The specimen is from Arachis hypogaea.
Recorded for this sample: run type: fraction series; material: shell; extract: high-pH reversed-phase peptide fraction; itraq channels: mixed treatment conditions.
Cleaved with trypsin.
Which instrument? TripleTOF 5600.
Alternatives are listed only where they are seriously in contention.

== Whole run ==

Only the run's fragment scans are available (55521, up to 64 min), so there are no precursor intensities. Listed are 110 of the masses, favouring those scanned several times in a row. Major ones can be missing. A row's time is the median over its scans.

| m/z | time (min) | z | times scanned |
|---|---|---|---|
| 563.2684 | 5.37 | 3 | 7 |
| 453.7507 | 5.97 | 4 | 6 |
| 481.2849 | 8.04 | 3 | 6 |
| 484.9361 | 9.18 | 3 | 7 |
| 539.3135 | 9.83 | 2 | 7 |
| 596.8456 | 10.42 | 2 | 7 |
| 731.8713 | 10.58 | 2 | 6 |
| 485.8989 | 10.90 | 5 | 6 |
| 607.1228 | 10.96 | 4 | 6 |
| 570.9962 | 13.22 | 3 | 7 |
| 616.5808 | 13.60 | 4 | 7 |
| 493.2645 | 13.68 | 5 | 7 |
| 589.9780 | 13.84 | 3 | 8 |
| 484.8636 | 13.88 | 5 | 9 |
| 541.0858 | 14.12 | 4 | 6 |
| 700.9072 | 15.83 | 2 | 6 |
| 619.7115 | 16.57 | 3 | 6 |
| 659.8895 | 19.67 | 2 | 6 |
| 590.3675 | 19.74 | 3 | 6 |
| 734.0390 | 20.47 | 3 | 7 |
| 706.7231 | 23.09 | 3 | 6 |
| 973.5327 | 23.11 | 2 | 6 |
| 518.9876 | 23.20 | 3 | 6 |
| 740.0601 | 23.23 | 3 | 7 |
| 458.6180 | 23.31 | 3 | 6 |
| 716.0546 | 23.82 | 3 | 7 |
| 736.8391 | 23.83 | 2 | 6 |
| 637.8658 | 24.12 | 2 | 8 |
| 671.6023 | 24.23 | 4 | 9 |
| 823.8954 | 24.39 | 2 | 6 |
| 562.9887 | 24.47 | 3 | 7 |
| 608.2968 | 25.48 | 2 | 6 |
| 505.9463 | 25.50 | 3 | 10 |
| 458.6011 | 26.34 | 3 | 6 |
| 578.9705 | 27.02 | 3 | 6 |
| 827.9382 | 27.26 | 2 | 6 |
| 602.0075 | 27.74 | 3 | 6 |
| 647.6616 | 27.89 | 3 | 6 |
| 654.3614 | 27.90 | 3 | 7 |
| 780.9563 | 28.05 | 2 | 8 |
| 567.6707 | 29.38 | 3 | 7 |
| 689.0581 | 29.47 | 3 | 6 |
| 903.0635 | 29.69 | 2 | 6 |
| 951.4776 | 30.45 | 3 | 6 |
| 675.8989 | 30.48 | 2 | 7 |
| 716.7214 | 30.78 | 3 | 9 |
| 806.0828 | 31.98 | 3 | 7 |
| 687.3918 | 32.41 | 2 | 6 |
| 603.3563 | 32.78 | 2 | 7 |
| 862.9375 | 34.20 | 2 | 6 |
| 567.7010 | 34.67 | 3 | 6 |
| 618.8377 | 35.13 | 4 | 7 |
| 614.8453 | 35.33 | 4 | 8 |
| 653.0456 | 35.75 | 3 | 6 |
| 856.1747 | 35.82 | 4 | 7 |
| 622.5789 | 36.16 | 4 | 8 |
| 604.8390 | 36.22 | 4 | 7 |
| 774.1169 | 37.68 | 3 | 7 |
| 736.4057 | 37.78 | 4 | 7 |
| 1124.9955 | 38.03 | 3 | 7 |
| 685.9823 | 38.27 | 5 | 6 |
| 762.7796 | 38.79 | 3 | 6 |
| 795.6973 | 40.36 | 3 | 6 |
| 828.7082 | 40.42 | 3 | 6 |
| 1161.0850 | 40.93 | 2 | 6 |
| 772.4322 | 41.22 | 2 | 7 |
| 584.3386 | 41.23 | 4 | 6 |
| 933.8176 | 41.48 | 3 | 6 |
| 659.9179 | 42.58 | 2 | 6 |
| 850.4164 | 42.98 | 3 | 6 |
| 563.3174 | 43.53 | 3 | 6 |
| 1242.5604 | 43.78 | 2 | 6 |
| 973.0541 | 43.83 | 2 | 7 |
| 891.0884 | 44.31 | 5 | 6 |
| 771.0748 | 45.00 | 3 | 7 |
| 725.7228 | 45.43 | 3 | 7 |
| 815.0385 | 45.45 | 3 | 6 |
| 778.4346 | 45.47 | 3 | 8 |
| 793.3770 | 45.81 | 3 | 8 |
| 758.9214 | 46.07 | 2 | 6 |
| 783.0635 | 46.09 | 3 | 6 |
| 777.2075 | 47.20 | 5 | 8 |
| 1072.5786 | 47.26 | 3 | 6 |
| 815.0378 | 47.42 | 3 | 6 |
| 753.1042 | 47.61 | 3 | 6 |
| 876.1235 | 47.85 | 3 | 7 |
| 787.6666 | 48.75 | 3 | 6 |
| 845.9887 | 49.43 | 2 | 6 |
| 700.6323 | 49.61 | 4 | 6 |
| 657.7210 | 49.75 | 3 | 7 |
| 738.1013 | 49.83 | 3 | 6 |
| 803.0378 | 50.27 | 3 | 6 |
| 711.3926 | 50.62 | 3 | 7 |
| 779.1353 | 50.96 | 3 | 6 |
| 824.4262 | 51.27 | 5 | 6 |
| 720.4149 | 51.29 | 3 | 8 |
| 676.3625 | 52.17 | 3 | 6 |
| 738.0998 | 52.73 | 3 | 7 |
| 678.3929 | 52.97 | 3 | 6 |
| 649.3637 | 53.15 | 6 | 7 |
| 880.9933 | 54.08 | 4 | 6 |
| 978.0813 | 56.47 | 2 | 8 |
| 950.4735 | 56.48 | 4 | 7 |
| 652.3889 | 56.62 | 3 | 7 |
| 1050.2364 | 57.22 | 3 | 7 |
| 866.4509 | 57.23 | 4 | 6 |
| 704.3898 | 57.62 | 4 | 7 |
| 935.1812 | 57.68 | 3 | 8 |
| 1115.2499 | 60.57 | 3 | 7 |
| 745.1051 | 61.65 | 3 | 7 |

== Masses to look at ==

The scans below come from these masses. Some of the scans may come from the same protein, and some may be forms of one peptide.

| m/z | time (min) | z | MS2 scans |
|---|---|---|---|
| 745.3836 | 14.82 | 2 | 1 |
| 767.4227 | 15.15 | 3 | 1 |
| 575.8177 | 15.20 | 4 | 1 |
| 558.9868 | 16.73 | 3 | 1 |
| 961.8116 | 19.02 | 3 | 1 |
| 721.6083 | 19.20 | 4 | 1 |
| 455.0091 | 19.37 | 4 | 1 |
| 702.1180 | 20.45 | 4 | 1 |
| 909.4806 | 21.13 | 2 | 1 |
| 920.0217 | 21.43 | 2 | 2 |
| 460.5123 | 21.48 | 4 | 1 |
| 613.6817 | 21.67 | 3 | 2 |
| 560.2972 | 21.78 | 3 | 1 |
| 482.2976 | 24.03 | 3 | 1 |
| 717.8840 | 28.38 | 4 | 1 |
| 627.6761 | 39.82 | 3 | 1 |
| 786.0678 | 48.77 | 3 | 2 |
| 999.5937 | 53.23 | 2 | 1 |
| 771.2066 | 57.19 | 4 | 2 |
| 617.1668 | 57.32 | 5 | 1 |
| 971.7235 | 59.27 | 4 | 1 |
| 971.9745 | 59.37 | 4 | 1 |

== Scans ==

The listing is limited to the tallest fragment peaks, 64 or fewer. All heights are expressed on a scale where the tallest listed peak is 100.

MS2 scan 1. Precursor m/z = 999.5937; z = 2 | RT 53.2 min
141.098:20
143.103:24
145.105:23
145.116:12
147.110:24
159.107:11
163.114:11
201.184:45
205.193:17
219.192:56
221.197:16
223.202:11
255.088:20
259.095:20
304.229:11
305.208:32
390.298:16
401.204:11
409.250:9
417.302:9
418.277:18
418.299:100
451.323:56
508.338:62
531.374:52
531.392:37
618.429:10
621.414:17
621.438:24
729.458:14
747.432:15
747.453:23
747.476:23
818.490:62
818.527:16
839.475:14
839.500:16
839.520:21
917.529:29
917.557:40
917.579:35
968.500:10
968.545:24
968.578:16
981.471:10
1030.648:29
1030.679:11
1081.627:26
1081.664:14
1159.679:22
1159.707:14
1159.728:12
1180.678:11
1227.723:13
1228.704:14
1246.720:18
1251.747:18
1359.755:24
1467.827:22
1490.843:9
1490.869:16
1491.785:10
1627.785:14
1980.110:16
Fragment ions:
| m/z | ion |
|---|---|
| 390.298 | a1+ |
| 401.204 | int. LSEA |
| 418.299 | b1+ |
| 451.323 | y1+ |
| 508.338 | y2+ |
| 531.374 | b2+ |
| 621.414 | y3+ |
| 729.458 | b4-H2O+ |
| 747.453 | b4+ |
| 818.490 | b5+ |
| 839.500 | y5+ |
| 917.557 | b6+ |
| 968.545 | y6+ |
| 1030.648 | b7+ |
| 1081.627 | y7+ |
| 1159.679 | b8+ |
| 1180.678 | y8+ |
| 1228.704 | b9-H2O+ |
| 1246.720 | b9+ |
| 1251.747 | y9+ |
| 1359.755 | b10-H2O+ |
| 1467.827 | y11+ |
| 1490.843 | b11+ |
Hits:
* (+304.21)-LLSEAVLESMIGK(+304.21), probability 99%

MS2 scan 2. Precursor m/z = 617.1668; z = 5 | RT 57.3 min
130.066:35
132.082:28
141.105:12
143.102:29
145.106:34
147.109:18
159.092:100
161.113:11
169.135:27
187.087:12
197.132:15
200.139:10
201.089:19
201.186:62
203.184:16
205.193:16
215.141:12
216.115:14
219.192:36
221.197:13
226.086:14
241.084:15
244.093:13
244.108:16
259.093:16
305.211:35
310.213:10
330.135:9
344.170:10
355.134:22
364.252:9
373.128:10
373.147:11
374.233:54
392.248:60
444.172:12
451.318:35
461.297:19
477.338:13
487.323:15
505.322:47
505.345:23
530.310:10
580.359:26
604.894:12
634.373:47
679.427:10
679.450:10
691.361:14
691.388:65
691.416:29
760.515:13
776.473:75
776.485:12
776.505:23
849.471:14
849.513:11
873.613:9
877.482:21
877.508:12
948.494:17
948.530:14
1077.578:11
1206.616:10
Fragment ions:
| m/z | ion |
|---|---|
| 159.092 | Imm-W |
| 305.211 | cleaved tag |
| 364.252 | a1+ |
| 392.248 | b1+ |
| 444.172 | int. AEEN |
| 451.318 | y1+ |
| 477.338 | a2+ |
| 487.323 | b2-H2O+ |
| 505.322 | b2+ |
| 580.359 | y2+ |
| 604.894 | y5++ |
| 634.373 | b3+ |
| 679.427 | y3+ |
| 691.388 | b4+ |
| 776.485 | y4+ |
| 849.471 | a5+ |
| 877.482 | b5+ |
| 948.494 | b6+ |
| 1206.616 | b8+ |
Hits:
* (+304.21)-SLEGWAEENILTLLK(+304.21)PVEK(+304.21), probability 99%

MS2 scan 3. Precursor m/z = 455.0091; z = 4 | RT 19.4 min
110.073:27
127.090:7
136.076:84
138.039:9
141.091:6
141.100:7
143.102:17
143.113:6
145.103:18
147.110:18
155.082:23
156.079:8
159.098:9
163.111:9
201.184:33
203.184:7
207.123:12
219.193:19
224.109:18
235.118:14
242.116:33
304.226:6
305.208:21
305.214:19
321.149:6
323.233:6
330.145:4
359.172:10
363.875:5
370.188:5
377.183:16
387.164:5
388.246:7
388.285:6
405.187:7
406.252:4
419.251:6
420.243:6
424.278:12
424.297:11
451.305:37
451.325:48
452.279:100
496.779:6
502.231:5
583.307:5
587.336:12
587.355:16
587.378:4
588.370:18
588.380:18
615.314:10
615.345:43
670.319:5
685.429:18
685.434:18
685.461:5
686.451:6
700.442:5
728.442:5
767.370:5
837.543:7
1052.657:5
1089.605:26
Fragment ions:
| m/z | ion |
|---|---|
| 110.073 | Imm-H |
| 136.076 | Imm-Y |
| 155.082 | int. PG |
| 235.118 | int. PH |
| 242.116 | int. PGS |
| 305.214 | cleaved tag |
| 363.875 | y7+++ |
| 451.325 | y1+ |
| 452.279 | b1+ |
| 496.779 | y6++ |
| 502.231 | int. PGSYP |
| 587.355 | a2+ |
| 588.380 | y2+ |
| 615.345 | b2+ |
| 685.429 | y3+ |
| 700.442 | a3+ |
| 728.442 | b3+ |
| 1089.605 | y7+ |
Hits:
* (+304.21)-FYLPGSYPHK(+304.21), probability 99%

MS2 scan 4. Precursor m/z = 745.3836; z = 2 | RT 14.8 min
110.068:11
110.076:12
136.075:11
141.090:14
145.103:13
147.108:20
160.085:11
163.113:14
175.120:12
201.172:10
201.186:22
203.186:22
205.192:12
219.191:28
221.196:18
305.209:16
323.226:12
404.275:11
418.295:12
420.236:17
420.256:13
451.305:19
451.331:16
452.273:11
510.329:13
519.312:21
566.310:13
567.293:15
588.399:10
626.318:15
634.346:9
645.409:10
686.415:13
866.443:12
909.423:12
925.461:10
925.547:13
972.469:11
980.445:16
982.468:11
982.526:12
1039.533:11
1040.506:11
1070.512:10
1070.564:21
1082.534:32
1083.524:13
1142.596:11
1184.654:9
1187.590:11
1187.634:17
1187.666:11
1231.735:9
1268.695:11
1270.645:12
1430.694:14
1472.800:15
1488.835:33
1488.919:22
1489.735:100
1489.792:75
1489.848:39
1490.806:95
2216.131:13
Fragment ions:
| m/z | ion |
|---|---|
| 136.075 | Imm-Y |
| 175.120 | y1+ |
| 420.236 | b1+ |
| 519.312 | b2+ |
| 925.461 | b6+ |
| 1070.512 | y9+ |
Hits:
* (+304.21)-DVGAYDNIYR, probability 90%

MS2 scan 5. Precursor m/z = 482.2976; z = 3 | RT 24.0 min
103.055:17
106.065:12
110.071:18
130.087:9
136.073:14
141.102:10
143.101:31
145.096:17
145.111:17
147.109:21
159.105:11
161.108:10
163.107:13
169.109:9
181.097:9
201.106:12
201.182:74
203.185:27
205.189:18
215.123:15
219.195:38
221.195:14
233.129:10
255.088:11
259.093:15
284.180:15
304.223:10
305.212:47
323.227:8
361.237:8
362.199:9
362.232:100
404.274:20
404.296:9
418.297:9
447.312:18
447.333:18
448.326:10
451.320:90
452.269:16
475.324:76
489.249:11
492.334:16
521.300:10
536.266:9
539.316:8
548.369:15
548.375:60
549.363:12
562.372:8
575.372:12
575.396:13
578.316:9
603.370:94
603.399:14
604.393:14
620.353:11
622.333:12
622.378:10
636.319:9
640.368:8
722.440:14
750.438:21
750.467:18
Fragment ions:
| m/z | ion |
|---|---|
| 305.212 | cleaved tag |
| 362.232 | b1+ |
| 451.320 | y1+ |
| 475.324 | b2+ |
| 548.369 | y2+ |
| 575.372 | a3+ |
| 603.370 | b3+ |
| 750.438 | b4+ |
Hits:
* (+304.21)-GLQFFPK(+304.21), probability 80%
* anything else, probability 20%

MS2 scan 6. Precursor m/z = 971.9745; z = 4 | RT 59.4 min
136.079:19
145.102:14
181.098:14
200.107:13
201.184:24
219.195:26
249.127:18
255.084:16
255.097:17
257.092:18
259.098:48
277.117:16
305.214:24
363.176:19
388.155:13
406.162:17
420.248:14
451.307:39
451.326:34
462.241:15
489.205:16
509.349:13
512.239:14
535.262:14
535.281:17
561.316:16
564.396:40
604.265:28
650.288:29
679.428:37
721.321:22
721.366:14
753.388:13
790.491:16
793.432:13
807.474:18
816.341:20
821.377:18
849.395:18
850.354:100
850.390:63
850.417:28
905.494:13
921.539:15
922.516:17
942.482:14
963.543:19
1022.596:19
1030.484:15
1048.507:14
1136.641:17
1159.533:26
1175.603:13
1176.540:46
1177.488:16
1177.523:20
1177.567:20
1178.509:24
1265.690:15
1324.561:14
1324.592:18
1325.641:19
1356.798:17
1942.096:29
Fragment ions:
| m/z | ion |
|---|---|
| 305.214 | cleaved tag |
| 406.162 | int. EFE |
| 451.326 | y1+ |
| 535.262 | b2+ |
| 564.396 | y2+ |
| 604.265 | int. PTEFE |
| 650.288 | b3+ |
| 679.428 | y3+ |
| 721.321 | b4+ |
| 807.474 | y4+ |
| 921.539 | y5+ |
| 1022.596 | y6+ |
| 1136.641 | y7+ |
| 1177.523 | b8+ |
| 1324.592 | b9+ |
Hits:
* (+304.21)-DN(+0.98)DAEPTEFEETVAQYVFDLENTNQDLK(+304.21) at M+1, probability 80%
* anything else, probability 20%

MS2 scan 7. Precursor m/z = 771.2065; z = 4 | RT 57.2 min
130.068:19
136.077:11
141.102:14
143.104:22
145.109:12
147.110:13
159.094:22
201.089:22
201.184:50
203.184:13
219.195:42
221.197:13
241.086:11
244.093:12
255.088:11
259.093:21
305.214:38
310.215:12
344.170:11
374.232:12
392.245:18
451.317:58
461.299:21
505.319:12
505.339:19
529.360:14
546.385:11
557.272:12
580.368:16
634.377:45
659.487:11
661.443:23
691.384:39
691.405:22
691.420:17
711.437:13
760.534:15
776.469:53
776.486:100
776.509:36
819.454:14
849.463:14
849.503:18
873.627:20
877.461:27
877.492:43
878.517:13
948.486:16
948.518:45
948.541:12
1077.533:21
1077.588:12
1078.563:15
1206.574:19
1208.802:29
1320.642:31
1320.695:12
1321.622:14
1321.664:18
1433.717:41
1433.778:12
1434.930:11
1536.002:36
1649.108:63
The same neutral mass as scan 2, at another charge and at about the same time. The peaks in common include scan 2's b1+, b2+, b3+, b4+, y1+, y2+ and y4+.
Fragment ions:
| m/z | ion |
|---|---|
| 159.094 | Imm-W |
| 201.089 | int. AE |
| 244.093 | int. EN |
| 259.093 | int. EE |
| 305.214 | cleaved tag |
| 392.245 | b1+ |
| 451.317 | y1+ |
| 505.319 | b2+ |
| 580.368 | y2+ |
| 634.377 | b3+ |
| 661.443 | y6++ |
| 691.384 | b4+ |
| 776.486 | y4+ |
| 877.461 | b5+ |
| 948.518 | b6+ |
| 1077.533 | b7+ |
| 1206.574 | b8+ |
| 1208.802 | y5+ |
| 1320.642 | b9+ |
| 1433.717 | b10+ |
| 1434.930 | y7+ |
| 1536.002 | y8+ |
| 1649.108 | y9+ |
Hits:
* (+304.21)-SLEGWAEENILTLLK(+304.21)PVEK(+304.21), probability 99%

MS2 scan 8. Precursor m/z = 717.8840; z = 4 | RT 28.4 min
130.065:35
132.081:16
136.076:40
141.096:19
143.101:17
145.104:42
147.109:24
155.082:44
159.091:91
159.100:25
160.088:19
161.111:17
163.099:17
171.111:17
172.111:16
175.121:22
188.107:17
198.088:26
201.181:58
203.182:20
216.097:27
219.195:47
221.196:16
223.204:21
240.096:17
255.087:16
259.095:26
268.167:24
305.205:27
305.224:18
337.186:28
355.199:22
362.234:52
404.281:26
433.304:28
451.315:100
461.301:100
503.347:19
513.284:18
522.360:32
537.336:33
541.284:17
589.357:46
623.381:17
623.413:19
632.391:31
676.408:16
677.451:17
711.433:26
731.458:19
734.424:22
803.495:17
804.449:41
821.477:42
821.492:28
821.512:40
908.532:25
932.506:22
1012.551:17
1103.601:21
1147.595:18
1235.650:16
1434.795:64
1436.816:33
Fragment ions:
| m/z | ion |
|---|---|
| 159.091 | Imm-W |
| 268.167 | int. PGL |
| 355.199 | int. SPGL |
| 362.234 | b1+ |
| 433.304 | a2+ |
| 451.315 | y1+ |
| 461.301 | b2+ |
| 522.360 | y2+ |
| 589.357 | b3+ |
| 623.413 | y3+ |
| 803.495 | y5-H2O+ |
| 804.449 | b5+ |
| 821.512 | y5+ |
| 908.532 | y6+ |
| 932.506 | b6+ |
| 1147.595 | b8+ |
Hits:
* (+304.21)-GVQQSQQSSPGLSWWSPTTAK(+304.21), probability 99%

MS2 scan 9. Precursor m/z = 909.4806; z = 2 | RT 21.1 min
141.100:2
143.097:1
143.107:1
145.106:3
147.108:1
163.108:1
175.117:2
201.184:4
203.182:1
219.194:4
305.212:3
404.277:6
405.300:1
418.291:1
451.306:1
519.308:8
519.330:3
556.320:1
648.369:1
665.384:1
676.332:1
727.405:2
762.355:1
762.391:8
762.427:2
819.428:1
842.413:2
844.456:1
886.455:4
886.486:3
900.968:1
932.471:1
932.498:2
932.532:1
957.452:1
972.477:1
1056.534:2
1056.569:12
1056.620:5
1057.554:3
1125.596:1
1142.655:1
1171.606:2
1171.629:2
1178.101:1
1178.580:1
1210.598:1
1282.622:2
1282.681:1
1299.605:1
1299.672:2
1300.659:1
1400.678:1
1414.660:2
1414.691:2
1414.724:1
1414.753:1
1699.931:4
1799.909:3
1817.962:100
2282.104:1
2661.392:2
Fragment ions:
| m/z | ion |
|---|---|
| 175.117 | y1+ |
| 305.212 | cleaved tag |
| 418.291 | b1+ |
| 556.320 | y5+ |
| 842.413 | y8+ |
| 844.456 | b5-NH3+ |
| 900.968 | precursor-NH3++ |
| 957.452 | y9+ |
| 1299.605 | y12+ |
Hits:
* (+304.21)-LTNLDDDGNPLGNR, probability 90%

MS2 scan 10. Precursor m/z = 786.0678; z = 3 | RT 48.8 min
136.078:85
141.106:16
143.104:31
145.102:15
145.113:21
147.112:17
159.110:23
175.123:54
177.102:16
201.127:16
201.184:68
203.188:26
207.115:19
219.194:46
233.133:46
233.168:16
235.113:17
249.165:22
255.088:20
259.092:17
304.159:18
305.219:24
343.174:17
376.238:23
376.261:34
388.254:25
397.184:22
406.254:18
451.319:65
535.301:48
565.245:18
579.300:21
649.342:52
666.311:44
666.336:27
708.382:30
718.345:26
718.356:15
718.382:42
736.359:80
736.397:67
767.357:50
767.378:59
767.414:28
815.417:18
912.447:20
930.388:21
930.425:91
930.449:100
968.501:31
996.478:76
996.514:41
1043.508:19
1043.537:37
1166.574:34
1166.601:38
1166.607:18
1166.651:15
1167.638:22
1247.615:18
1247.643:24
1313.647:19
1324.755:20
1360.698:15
Fragment ions:
| m/z | ion |
|---|---|
| 136.078 | Imm-Y |
| 304.159 | y2+ |
| 406.254 | b1+ |
| 535.301 | b2+ |
| 579.300 | y4+ |
| 649.342 | b3+ |
| 666.311 | y5+ |
| 708.382 | a4+ |
| 718.356 | b4-H2O+ |
| 736.359 | b4+ |
| 767.378 | y6+ |
| 815.417 | b5-H2O+ |
| 930.425 | y7+ |
| 996.478 | b6+ |
| 1043.508 | y8+ |
| 1166.601 | b8+ |
| 1247.615 | y10+ |
| 1313.647 | b9+ |
| 1360.698 | y11+ |
Hits:
* (+304.21)-TENSPYLGFIYTSFQER, probability 99%

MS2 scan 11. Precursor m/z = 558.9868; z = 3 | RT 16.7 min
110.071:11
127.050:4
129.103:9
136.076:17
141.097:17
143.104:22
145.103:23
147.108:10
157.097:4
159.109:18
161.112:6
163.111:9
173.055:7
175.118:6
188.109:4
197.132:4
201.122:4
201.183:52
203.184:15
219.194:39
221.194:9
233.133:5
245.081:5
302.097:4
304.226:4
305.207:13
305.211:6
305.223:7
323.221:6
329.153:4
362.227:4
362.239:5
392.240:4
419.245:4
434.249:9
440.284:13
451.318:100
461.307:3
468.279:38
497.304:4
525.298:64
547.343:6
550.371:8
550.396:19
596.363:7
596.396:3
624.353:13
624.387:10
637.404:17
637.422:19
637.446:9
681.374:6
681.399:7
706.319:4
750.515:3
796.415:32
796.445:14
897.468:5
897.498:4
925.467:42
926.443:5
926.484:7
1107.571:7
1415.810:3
Fragment ions:
| m/z | ion |
|---|---|
| 129.103 | int. GV-CO |
| 136.076 | Imm-Y |
| 157.097 | int. GV |
| 245.081 | int. DE |
| 440.284 | y5++ |
| 451.318 | y1+ |
| 468.279 | b1+ |
| 497.304 | a2+ |
| 525.298 | b2+ |
| 550.396 | y2+ |
| 596.363 | a3+ |
| 637.422 | y3+ |
| 681.399 | b4+ |
| 750.515 | y4+ |
| 796.415 | b5+ |
| 897.468 | a6+ |
| 925.467 | b6+ |
| 1107.571 | b8-H2O+ |
Hits:
* (+304.21)-YGVGDELSVK(+304.21), probability 99%

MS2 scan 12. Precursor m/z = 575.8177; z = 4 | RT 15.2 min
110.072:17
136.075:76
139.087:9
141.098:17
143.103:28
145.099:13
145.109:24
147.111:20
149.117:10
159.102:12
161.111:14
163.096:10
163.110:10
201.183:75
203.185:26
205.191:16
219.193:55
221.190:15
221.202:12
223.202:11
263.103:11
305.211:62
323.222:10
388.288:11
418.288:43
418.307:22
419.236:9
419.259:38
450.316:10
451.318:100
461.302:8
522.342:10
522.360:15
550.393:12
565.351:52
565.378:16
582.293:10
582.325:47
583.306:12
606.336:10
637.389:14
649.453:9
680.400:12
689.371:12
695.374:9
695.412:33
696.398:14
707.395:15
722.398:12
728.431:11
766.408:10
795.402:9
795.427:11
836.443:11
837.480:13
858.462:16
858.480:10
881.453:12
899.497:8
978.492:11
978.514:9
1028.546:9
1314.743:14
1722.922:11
Fragment ions:
| m/z | ion |
|---|---|
| 136.075 | Imm-Y |
| 305.211 | cleaved tag |
| 451.318 | y1+ |
| 565.351 | y2+ |
| 680.400 | b3+ |
| 722.398 | b7++ |
| 728.431 | y3+ |
| 795.427 | b4+ |
| 1314.743 | b6+ |
Hits:
* (+304.21)-LFDDSK(+304.21)EEYNK(+304.21), probability 99%

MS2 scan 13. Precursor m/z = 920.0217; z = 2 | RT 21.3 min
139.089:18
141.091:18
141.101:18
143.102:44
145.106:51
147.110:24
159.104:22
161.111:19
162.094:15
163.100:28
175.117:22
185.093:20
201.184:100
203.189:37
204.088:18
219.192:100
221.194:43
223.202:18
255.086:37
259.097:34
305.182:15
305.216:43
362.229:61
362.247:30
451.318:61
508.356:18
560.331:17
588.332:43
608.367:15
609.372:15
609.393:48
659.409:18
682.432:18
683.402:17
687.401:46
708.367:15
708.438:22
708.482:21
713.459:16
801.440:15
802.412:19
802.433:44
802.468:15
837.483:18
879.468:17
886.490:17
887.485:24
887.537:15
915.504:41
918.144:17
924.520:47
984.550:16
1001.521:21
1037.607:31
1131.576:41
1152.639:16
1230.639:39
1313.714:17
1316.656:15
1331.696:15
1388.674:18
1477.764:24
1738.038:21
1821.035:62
Fragment ions:
| m/z | ion |
|---|---|
| 362.229 | b1+ |
| 451.318 | y1+ |
| 560.331 | a3+ |
| 588.332 | b3+ |
| 609.393 | y3+ |
| 687.401 | b4+ |
| 802.433 | b5+ |
| 837.483 | y5+ |
| 915.504 | b6+ |
| 924.520 | y6+ |
| 1037.607 | y7+ |
| 1131.576 | b8+ |
| 1152.639 | y8+ |
| 1230.639 | b9+ |
| 1313.714 | b10-H2O+ |
| 1331.696 | b10+ |
Hits:
* (+304.21)-GPEVDLSEVTGK(+304.21), probability 99%

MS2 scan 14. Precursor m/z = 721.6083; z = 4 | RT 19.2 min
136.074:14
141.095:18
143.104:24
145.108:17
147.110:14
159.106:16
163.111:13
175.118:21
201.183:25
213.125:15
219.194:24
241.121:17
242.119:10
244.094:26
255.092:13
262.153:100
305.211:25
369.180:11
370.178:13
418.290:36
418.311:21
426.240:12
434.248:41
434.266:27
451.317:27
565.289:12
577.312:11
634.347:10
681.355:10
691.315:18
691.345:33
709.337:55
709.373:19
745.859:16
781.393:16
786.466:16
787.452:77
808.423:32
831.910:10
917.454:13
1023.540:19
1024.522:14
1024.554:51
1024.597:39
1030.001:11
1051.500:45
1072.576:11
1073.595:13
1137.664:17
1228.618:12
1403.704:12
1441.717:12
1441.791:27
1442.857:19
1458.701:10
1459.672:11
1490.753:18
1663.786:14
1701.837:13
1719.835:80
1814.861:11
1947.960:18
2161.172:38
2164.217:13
Fragment ions:
| m/z | ion |
|---|---|
| 175.118 | y1+ |
| 262.153 | y2+ |
| 434.248 | b1+ |
| 565.289 | b2+ |
| 681.355 | a4+ |
| 691.345 | b4-H2O+ |
| 709.337 | b4+ |
| 745.859 | y13++ |
| 781.393 | y14++ |
| 808.423 | b5+ |
| 831.910 | y15++ |
| 1030.001 | y19-NH3++ |
| 1051.500 | b7+ |
| 1228.618 | y10-NH3+ |
| 1403.704 | y12+ |
| 1490.753 | y13+ |
| 1701.837 | y16-H2O+ |
| 1719.835 | y16+ |
| 1947.960 | y18+ |
Hits:
* (+304.21)-EMGSVQDLGTASASQVNREEIDSR, probability 99%

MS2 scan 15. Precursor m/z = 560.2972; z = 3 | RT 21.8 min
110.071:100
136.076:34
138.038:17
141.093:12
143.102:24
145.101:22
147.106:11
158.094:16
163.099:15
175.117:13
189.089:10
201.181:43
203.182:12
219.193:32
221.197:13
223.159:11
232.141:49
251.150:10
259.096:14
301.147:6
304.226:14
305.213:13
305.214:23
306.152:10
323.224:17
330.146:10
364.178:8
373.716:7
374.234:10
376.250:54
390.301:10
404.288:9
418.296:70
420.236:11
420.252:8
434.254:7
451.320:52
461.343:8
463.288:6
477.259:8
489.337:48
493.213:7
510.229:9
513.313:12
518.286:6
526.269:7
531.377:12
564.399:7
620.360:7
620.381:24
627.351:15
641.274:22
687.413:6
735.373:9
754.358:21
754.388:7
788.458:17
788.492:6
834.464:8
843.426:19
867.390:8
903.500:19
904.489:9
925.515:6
Fragment ions:
| m/z | ion |
|---|---|
| 110.071 | Imm-H |
| 136.076 | Imm-Y |
| 158.094 | y1-NH3+ |
| 175.117 | y1+ |
| 232.141 | y2+ |
| 251.150 | int. HL |
| 305.213 | cleaved tag |
| 330.146 | y3-NH3+ |
| 390.301 | a1+ |
| 418.296 | b1+ |
| 461.343 | a2+ |
| 489.337 | b2+ |
| 493.213 | y4-NH3+ |
| 510.229 | y4+ |
| 620.381 | b3+ |
| 641.274 | y5+ |
| 754.358 | y6+ |
| 788.458 | b5+ |
| 925.515 | b6+ |
Hits:
* (+304.21)-IAMPAHLMYDGR, probability 99%

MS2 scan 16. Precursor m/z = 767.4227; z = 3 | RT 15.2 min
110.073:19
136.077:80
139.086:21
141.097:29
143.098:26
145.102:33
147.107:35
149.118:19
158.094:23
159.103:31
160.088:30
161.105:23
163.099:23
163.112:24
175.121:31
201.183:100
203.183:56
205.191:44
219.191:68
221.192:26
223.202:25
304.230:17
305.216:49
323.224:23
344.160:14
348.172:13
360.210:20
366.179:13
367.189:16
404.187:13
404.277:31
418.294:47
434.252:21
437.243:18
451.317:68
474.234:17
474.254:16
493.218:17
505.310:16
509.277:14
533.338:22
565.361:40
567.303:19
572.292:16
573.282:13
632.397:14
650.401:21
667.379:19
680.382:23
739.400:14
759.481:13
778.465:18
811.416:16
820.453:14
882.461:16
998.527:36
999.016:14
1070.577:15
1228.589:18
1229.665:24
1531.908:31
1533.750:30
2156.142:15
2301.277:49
Fragment ions:
| m/z | ion |
|---|---|
| 136.077 | Imm-Y |
| 418.294 | b1+ |
| 451.317 | y1+ |
| 565.361 | b2+ |
| 680.382 | b3+ |
| 882.461 | b5+ |
Hits:
* (+304.21)-LFDDSK(+304.21)EEYNK(+304.21), probability 99%

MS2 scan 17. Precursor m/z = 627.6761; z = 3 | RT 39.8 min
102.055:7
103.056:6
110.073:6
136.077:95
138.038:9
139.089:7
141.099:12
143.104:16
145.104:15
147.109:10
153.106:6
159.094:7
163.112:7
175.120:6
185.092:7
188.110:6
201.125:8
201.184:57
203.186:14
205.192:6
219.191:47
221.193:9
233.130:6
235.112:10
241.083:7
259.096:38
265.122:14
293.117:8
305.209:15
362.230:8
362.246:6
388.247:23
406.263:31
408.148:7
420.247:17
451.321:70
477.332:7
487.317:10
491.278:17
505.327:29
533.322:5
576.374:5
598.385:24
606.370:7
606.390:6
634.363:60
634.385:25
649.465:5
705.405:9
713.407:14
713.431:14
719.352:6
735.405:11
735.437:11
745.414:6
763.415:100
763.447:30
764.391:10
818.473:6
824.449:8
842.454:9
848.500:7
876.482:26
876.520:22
Fragment ions:
| m/z | ion |
|---|---|
| 102.055 | Imm-E |
| 136.077 | Imm-Y |
| 406.263 | b1+ |
| 451.321 | y1+ |
| 477.332 | a2+ |
| 487.317 | b2-H2O+ |
| 505.327 | b2+ |
| 598.385 | y2+ |
| 606.370 | a3+ |
| 634.363 | b3+ |
| 713.407 | y3+ |
| 745.414 | b4-H2O+ |
| 763.415 | b4+ |
| 824.449 | y4-H2O+ |
| 842.454 | y4+ |
| 848.500 | a5+ |
| 876.482 | b5+ |
Hits:
* (+304.21)-TVEEIYEDFK(+304.21), probability 99%

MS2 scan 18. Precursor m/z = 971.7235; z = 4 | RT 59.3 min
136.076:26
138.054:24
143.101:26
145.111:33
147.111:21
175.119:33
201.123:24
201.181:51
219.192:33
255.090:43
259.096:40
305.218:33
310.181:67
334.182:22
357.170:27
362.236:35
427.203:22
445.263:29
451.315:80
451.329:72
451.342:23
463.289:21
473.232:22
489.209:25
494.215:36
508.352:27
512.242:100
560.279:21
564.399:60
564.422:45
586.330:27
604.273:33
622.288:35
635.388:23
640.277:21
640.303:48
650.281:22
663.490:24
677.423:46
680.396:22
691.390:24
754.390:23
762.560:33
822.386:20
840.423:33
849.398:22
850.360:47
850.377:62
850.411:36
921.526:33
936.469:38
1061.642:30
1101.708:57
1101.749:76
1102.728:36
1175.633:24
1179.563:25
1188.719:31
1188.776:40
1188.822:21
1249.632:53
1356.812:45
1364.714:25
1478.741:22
Fragment ions:
| m/z | ion |
|---|---|
| 136.076 | Imm-Y |
| 451.315 | y1+ |
| 564.399 | y2+ |
| 850.377 | b5+ |
| 921.526 | y5+ |
Hits:
* (+304.21)-DN(+0.98)DAEPTEFEETVAQYVFDLENTNQDLK(+304.21), probability 50%
* (+304.21)-DNDAEPTEFEETVAQYVFDLENTNQDLK(+304.21) at M+1, probability 5%
* anything else, probability 45%
The extra dalton could be deamidation or an isotope peak.

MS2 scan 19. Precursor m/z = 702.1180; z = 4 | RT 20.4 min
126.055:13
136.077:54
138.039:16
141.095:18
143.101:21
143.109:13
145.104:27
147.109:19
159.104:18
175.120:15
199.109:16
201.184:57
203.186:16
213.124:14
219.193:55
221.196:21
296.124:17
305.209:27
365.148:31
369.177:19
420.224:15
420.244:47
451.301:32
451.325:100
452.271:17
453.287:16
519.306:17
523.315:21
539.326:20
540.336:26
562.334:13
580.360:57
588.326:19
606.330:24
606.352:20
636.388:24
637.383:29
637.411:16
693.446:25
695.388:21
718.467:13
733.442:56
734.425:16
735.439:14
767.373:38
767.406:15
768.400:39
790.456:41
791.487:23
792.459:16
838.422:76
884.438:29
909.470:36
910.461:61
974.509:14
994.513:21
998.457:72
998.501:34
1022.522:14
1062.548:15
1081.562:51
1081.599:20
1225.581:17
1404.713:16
Fragment ions:
| m/z | ion |
|---|---|
| 136.077 | Imm-Y |
| 420.244 | b1+ |
| 451.325 | y1+ |
| 519.306 | b2+ |
| 580.360 | y2+ |
| 588.326 | b3-H2O+ |
| 606.330 | b3+ |
| 695.388 | y3+ |
| 884.438 | b5+ |
| 998.457 | b6+ |
| 1081.562 | y7+ |
| 1225.581 | b8+ |
Hits:
* (+304.21)-DVSYDNINPSTTLPTTSDEK(+304.21), probability 99%

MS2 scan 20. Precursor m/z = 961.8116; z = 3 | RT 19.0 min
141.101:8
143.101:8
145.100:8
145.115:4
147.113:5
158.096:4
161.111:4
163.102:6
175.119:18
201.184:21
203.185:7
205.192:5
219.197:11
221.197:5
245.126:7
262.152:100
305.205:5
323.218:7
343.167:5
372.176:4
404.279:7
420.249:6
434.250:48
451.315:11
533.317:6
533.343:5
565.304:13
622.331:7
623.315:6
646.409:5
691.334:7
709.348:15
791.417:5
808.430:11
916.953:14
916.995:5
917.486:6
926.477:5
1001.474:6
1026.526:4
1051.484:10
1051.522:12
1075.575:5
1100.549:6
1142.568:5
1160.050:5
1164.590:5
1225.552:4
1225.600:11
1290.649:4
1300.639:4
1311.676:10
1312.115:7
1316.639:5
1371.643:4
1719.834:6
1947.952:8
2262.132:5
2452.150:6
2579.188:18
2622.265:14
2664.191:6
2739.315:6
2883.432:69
The same neutral mass as scan 14, at another charge and at about the same time. Shared peaks include scan 14's b1+, b4+, b5+, b7+, y1+, y2+, y16+ and y18+.
Fragment ions:
| m/z | ion |
|---|---|
| 158.096 | y1-NH3+ |
| 175.119 | y1+ |
| 245.126 | y2-NH3+ |
| 262.152 | y2+ |
| 372.176 | int. EEI |
| 434.250 | b1+ |
| 565.304 | b2+ |
| 623.315 | y10++ |
| 691.334 | b4-H2O+ |
| 709.348 | b4+ |
| 808.430 | b5+ |
| 916.953 | y17++ |
| 1001.474 | y8-NH3+ |
| 1051.522 | b7+ |
| 1100.549 | y9-NH3+ |
| 1160.050 | y22++ |
| 1164.590 | b8+ |
| 1225.600 | y23++ |
| 1719.834 | y16+ |
| 1947.952 | y18+ |
| 2262.132 | y21+ |
| 2622.265 | b22+ |
| 2883.432 | precursor+ |
Hits:
* (+304.21)-EMGSVQDLGTASASQVNREEIDSR, probability 90%

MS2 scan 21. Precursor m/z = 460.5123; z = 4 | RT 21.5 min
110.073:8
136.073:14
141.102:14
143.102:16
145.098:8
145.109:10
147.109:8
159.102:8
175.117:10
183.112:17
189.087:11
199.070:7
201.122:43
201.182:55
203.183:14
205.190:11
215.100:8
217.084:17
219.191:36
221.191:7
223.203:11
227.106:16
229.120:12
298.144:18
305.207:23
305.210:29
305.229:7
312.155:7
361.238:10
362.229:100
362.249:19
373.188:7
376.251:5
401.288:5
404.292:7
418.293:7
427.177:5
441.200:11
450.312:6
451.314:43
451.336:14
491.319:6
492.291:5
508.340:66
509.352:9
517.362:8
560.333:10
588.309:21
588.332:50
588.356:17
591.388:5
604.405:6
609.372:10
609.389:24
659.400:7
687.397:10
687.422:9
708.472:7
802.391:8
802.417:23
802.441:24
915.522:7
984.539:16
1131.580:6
Same neutral mass as scan 13, in a different charge state and at about the same time. Recurring here: that scan's b1+, b3+, b4+, b5+, b6+, b8+, y1+ and y3+.
Fragment ions:
| m/z | ion |
|---|---|
| 362.229 | b1+ |
| 441.200 | int. PEVD |
| 451.314 | y1+ |
| 491.319 | y2-NH3+ |
| 508.340 | y2+ |
| 560.333 | a3+ |
| 588.332 | b3+ |
| 591.388 | y3-H2O+ |
| 609.389 | y3+ |
| 659.400 | a4+ |
| 687.397 | b4+ |
| 802.417 | b5+ |
| 915.522 | b6+ |
| 984.539 | b7-H2O+ |
| 1131.580 | b8+ |
Hits:
* (+304.21)-GPEVDLSEVTGK(+304.21), probability 99%

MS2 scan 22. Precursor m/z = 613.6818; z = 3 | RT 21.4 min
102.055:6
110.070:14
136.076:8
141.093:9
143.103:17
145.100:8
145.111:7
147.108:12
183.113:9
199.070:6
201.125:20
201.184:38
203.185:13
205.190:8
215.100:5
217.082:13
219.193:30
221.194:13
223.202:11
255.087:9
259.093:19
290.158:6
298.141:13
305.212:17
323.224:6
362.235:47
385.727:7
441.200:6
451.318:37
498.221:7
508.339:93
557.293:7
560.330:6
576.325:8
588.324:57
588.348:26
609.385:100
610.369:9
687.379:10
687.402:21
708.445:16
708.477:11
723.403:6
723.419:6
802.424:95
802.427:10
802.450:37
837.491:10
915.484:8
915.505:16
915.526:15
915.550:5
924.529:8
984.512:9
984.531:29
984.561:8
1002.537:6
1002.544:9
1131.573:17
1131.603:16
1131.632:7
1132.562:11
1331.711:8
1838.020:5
The same neutral mass as scan 21, at another charge and at about the same time. The peaks in common include scan 21's b3+, b4+, b5+, b6+, b8+, y1+, y2+ and y3+.
Fragment ions:
| m/z | ion |
|---|---|
| 102.055 | Imm-E |
| 183.113 | int. LS-H2O |
| 199.070 | int. SE-H2O |
| 201.125 | int. LS |
| 217.082 | int. SE |
| 305.212 | cleaved tag |
| 362.235 | b1+ |
| 441.200 | int. PEVD |
| 451.318 | y1+ |
| 508.339 | y2+ |
| 560.330 | a3+ |
| 588.324 | b3+ |
| 609.385 | y3+ |
| 687.402 | b4+ |
| 708.445 | y4+ |
| 802.424 | b5+ |
| 837.491 | y5+ |
| 915.505 | b6+ |
| 924.529 | y6+ |
| 984.531 | b7-H2O+ |
| 1002.544 | b7+ |
| 1131.573 | b8+ |
| 1331.711 | b10+ |
Hits:
* (+304.21)-GPEVDLSEVTGK(+304.21), probability 99%

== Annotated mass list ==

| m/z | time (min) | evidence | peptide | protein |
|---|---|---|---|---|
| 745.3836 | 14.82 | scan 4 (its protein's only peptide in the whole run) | (+304.21)-DVGAYDNIYR | C2 domain-containing protein (A0A445AY65) (rests on one peptide) |
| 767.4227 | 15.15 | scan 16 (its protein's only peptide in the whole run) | (+304.21)-LFDDSK(+304.21)EEYNK(+304.21) | Plasma membrane-associated cation-binding protein (A0A444ZGE9) (rests on one peptide) |
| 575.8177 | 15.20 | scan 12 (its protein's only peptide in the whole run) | (+304.21)-LFDDSK(+304.21)EEYNK(+304.21) | Plasma membrane-associated cation-binding protein (A0A444ZGE9) (rests on one peptide) |
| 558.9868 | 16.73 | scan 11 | (+304.21)-YGVGDELSVK(+304.21) | Major facilitator superfamily (MFS) profile domain-containing protein (A0A445AVP1) |
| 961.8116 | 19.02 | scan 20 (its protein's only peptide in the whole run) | (+304.21)-EMGSVQDLGTASASQVNREEIDSR | RRM domain-containing protein (A0A444WYX1) (rests on one peptide) |
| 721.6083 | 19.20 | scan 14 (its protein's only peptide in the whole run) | (+304.21)-EMGSVQDLGTASASQVNREEIDSR | RRM domain-containing protein (A0A444WYX1) (rests on one peptide) |
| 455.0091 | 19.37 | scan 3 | (+304.21)-FYLPGSYPHK(+304.21) | Major facilitator superfamily (MFS) profile domain-containing protein (A0A445AVP1) |
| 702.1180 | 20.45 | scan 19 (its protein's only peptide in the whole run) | (+304.21)-DVSYDNINPSTTLPTTSDEK(+304.21) | Uncharacterized protein (A0A445CV56) (rests on one peptide) |
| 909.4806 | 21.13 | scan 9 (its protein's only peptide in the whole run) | (+304.21)-LTNLDDDGNPLGNR | Legume lectin domain-containing protein (A0A444XSR3) (rests on one peptide) |
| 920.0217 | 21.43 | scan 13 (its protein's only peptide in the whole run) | (+304.21)-GPEVDLSEVTGK(+304.21) | Signal recognition particle 9 kDa protein (A0A445EFE7) (rests on one peptide) |
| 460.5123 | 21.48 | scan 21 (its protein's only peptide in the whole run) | (+304.21)-GPEVDLSEVTGK(+304.21) | Signal recognition particle 9 kDa protein (A0A445EFE7) (rests on one peptide) |
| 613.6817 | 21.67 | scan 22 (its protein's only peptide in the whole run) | (+304.21)-GPEVDLSEVTGK(+304.21) | Signal recognition particle 9 kDa protein (A0A445EFE7) (rests on one peptide) |
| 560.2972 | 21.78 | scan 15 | (+304.21)-IAMPAHLMYDGR | Acyl-[acyl-carrier-protein] desaturase (Q9SW87) |
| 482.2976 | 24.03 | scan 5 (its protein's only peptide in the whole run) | (+304.21)-GLQFFPK(+304.21) (uncertain) | Splicing factor 3B subunit (A0A445BDU9), if the peptide is right (rests on one peptide) |
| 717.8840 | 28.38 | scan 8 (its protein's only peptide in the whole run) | (+304.21)-GVQQSQQSSPGLSWWSPTTAK(+304.21) | Nuclear pore complex protein NUP35 (A0A445E5I6) (rests on one peptide) |
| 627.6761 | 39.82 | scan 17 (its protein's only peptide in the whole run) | (+304.21)-TVEEIYEDFK(+304.21) | PHD finger protein ALFIN-LIKE (A0A444Y8V9) (rests on one peptide) |
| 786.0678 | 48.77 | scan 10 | (+304.21)-TENSPYLGFIYTSFQER | Acyl-[acyl-carrier-protein] desaturase (Q9SW87) |
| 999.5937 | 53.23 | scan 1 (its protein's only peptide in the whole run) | (+304.21)-LLSEAVLESMIGK(+304.21) | Chalcone-flavonone isomerase family protein (A0A444XU33) (rests on one peptide) |
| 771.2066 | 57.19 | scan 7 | (+304.21)-SLEGWAEENILTLLK(+304.21)PVEK(+304.21) | Acyl-[acyl-carrier-protein] desaturase (Q9SW87) |
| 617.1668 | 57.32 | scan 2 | (+304.21)-SLEGWAEENILTLLK(+304.21)PVEK(+304.21) | Acyl-[acyl-carrier-protein] desaturase (Q9SW87) |
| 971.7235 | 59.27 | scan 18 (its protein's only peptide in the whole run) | (+304.21)-DN(+0.98)DAEPTEFEETVAQYVFDLENTNQDLK(+304.21) (only a guess) | 40S ribosomal protein S7 (A0A445E194), if the peptide is right (rests on one peptide) |
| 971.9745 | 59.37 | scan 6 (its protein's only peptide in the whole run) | (+304.21)-DN(+0.98)DAEPTEFEETVAQYVFDLENTNQDLK(+304.21) at M+1 (uncertain) | 40S ribosomal protein S7 (A0A445E194), if the peptide is right (rests on one peptide) |

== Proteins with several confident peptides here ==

- Scans 2, 7, 10 and 15: 3 peptides of Acyl-[acyl-carrier-protein] desaturase (Q9SW87). These scans cover residues 85-103, 224-240 and 306-317 of its 409 residues.
- Scans 3 and 11: 2 peptides of Major facilitator superfamily (MFS) profile domain-containing protein (Ahy_B01g055239, A0A445AVP1). These scans cover residues 24-43 of its 1295 residues.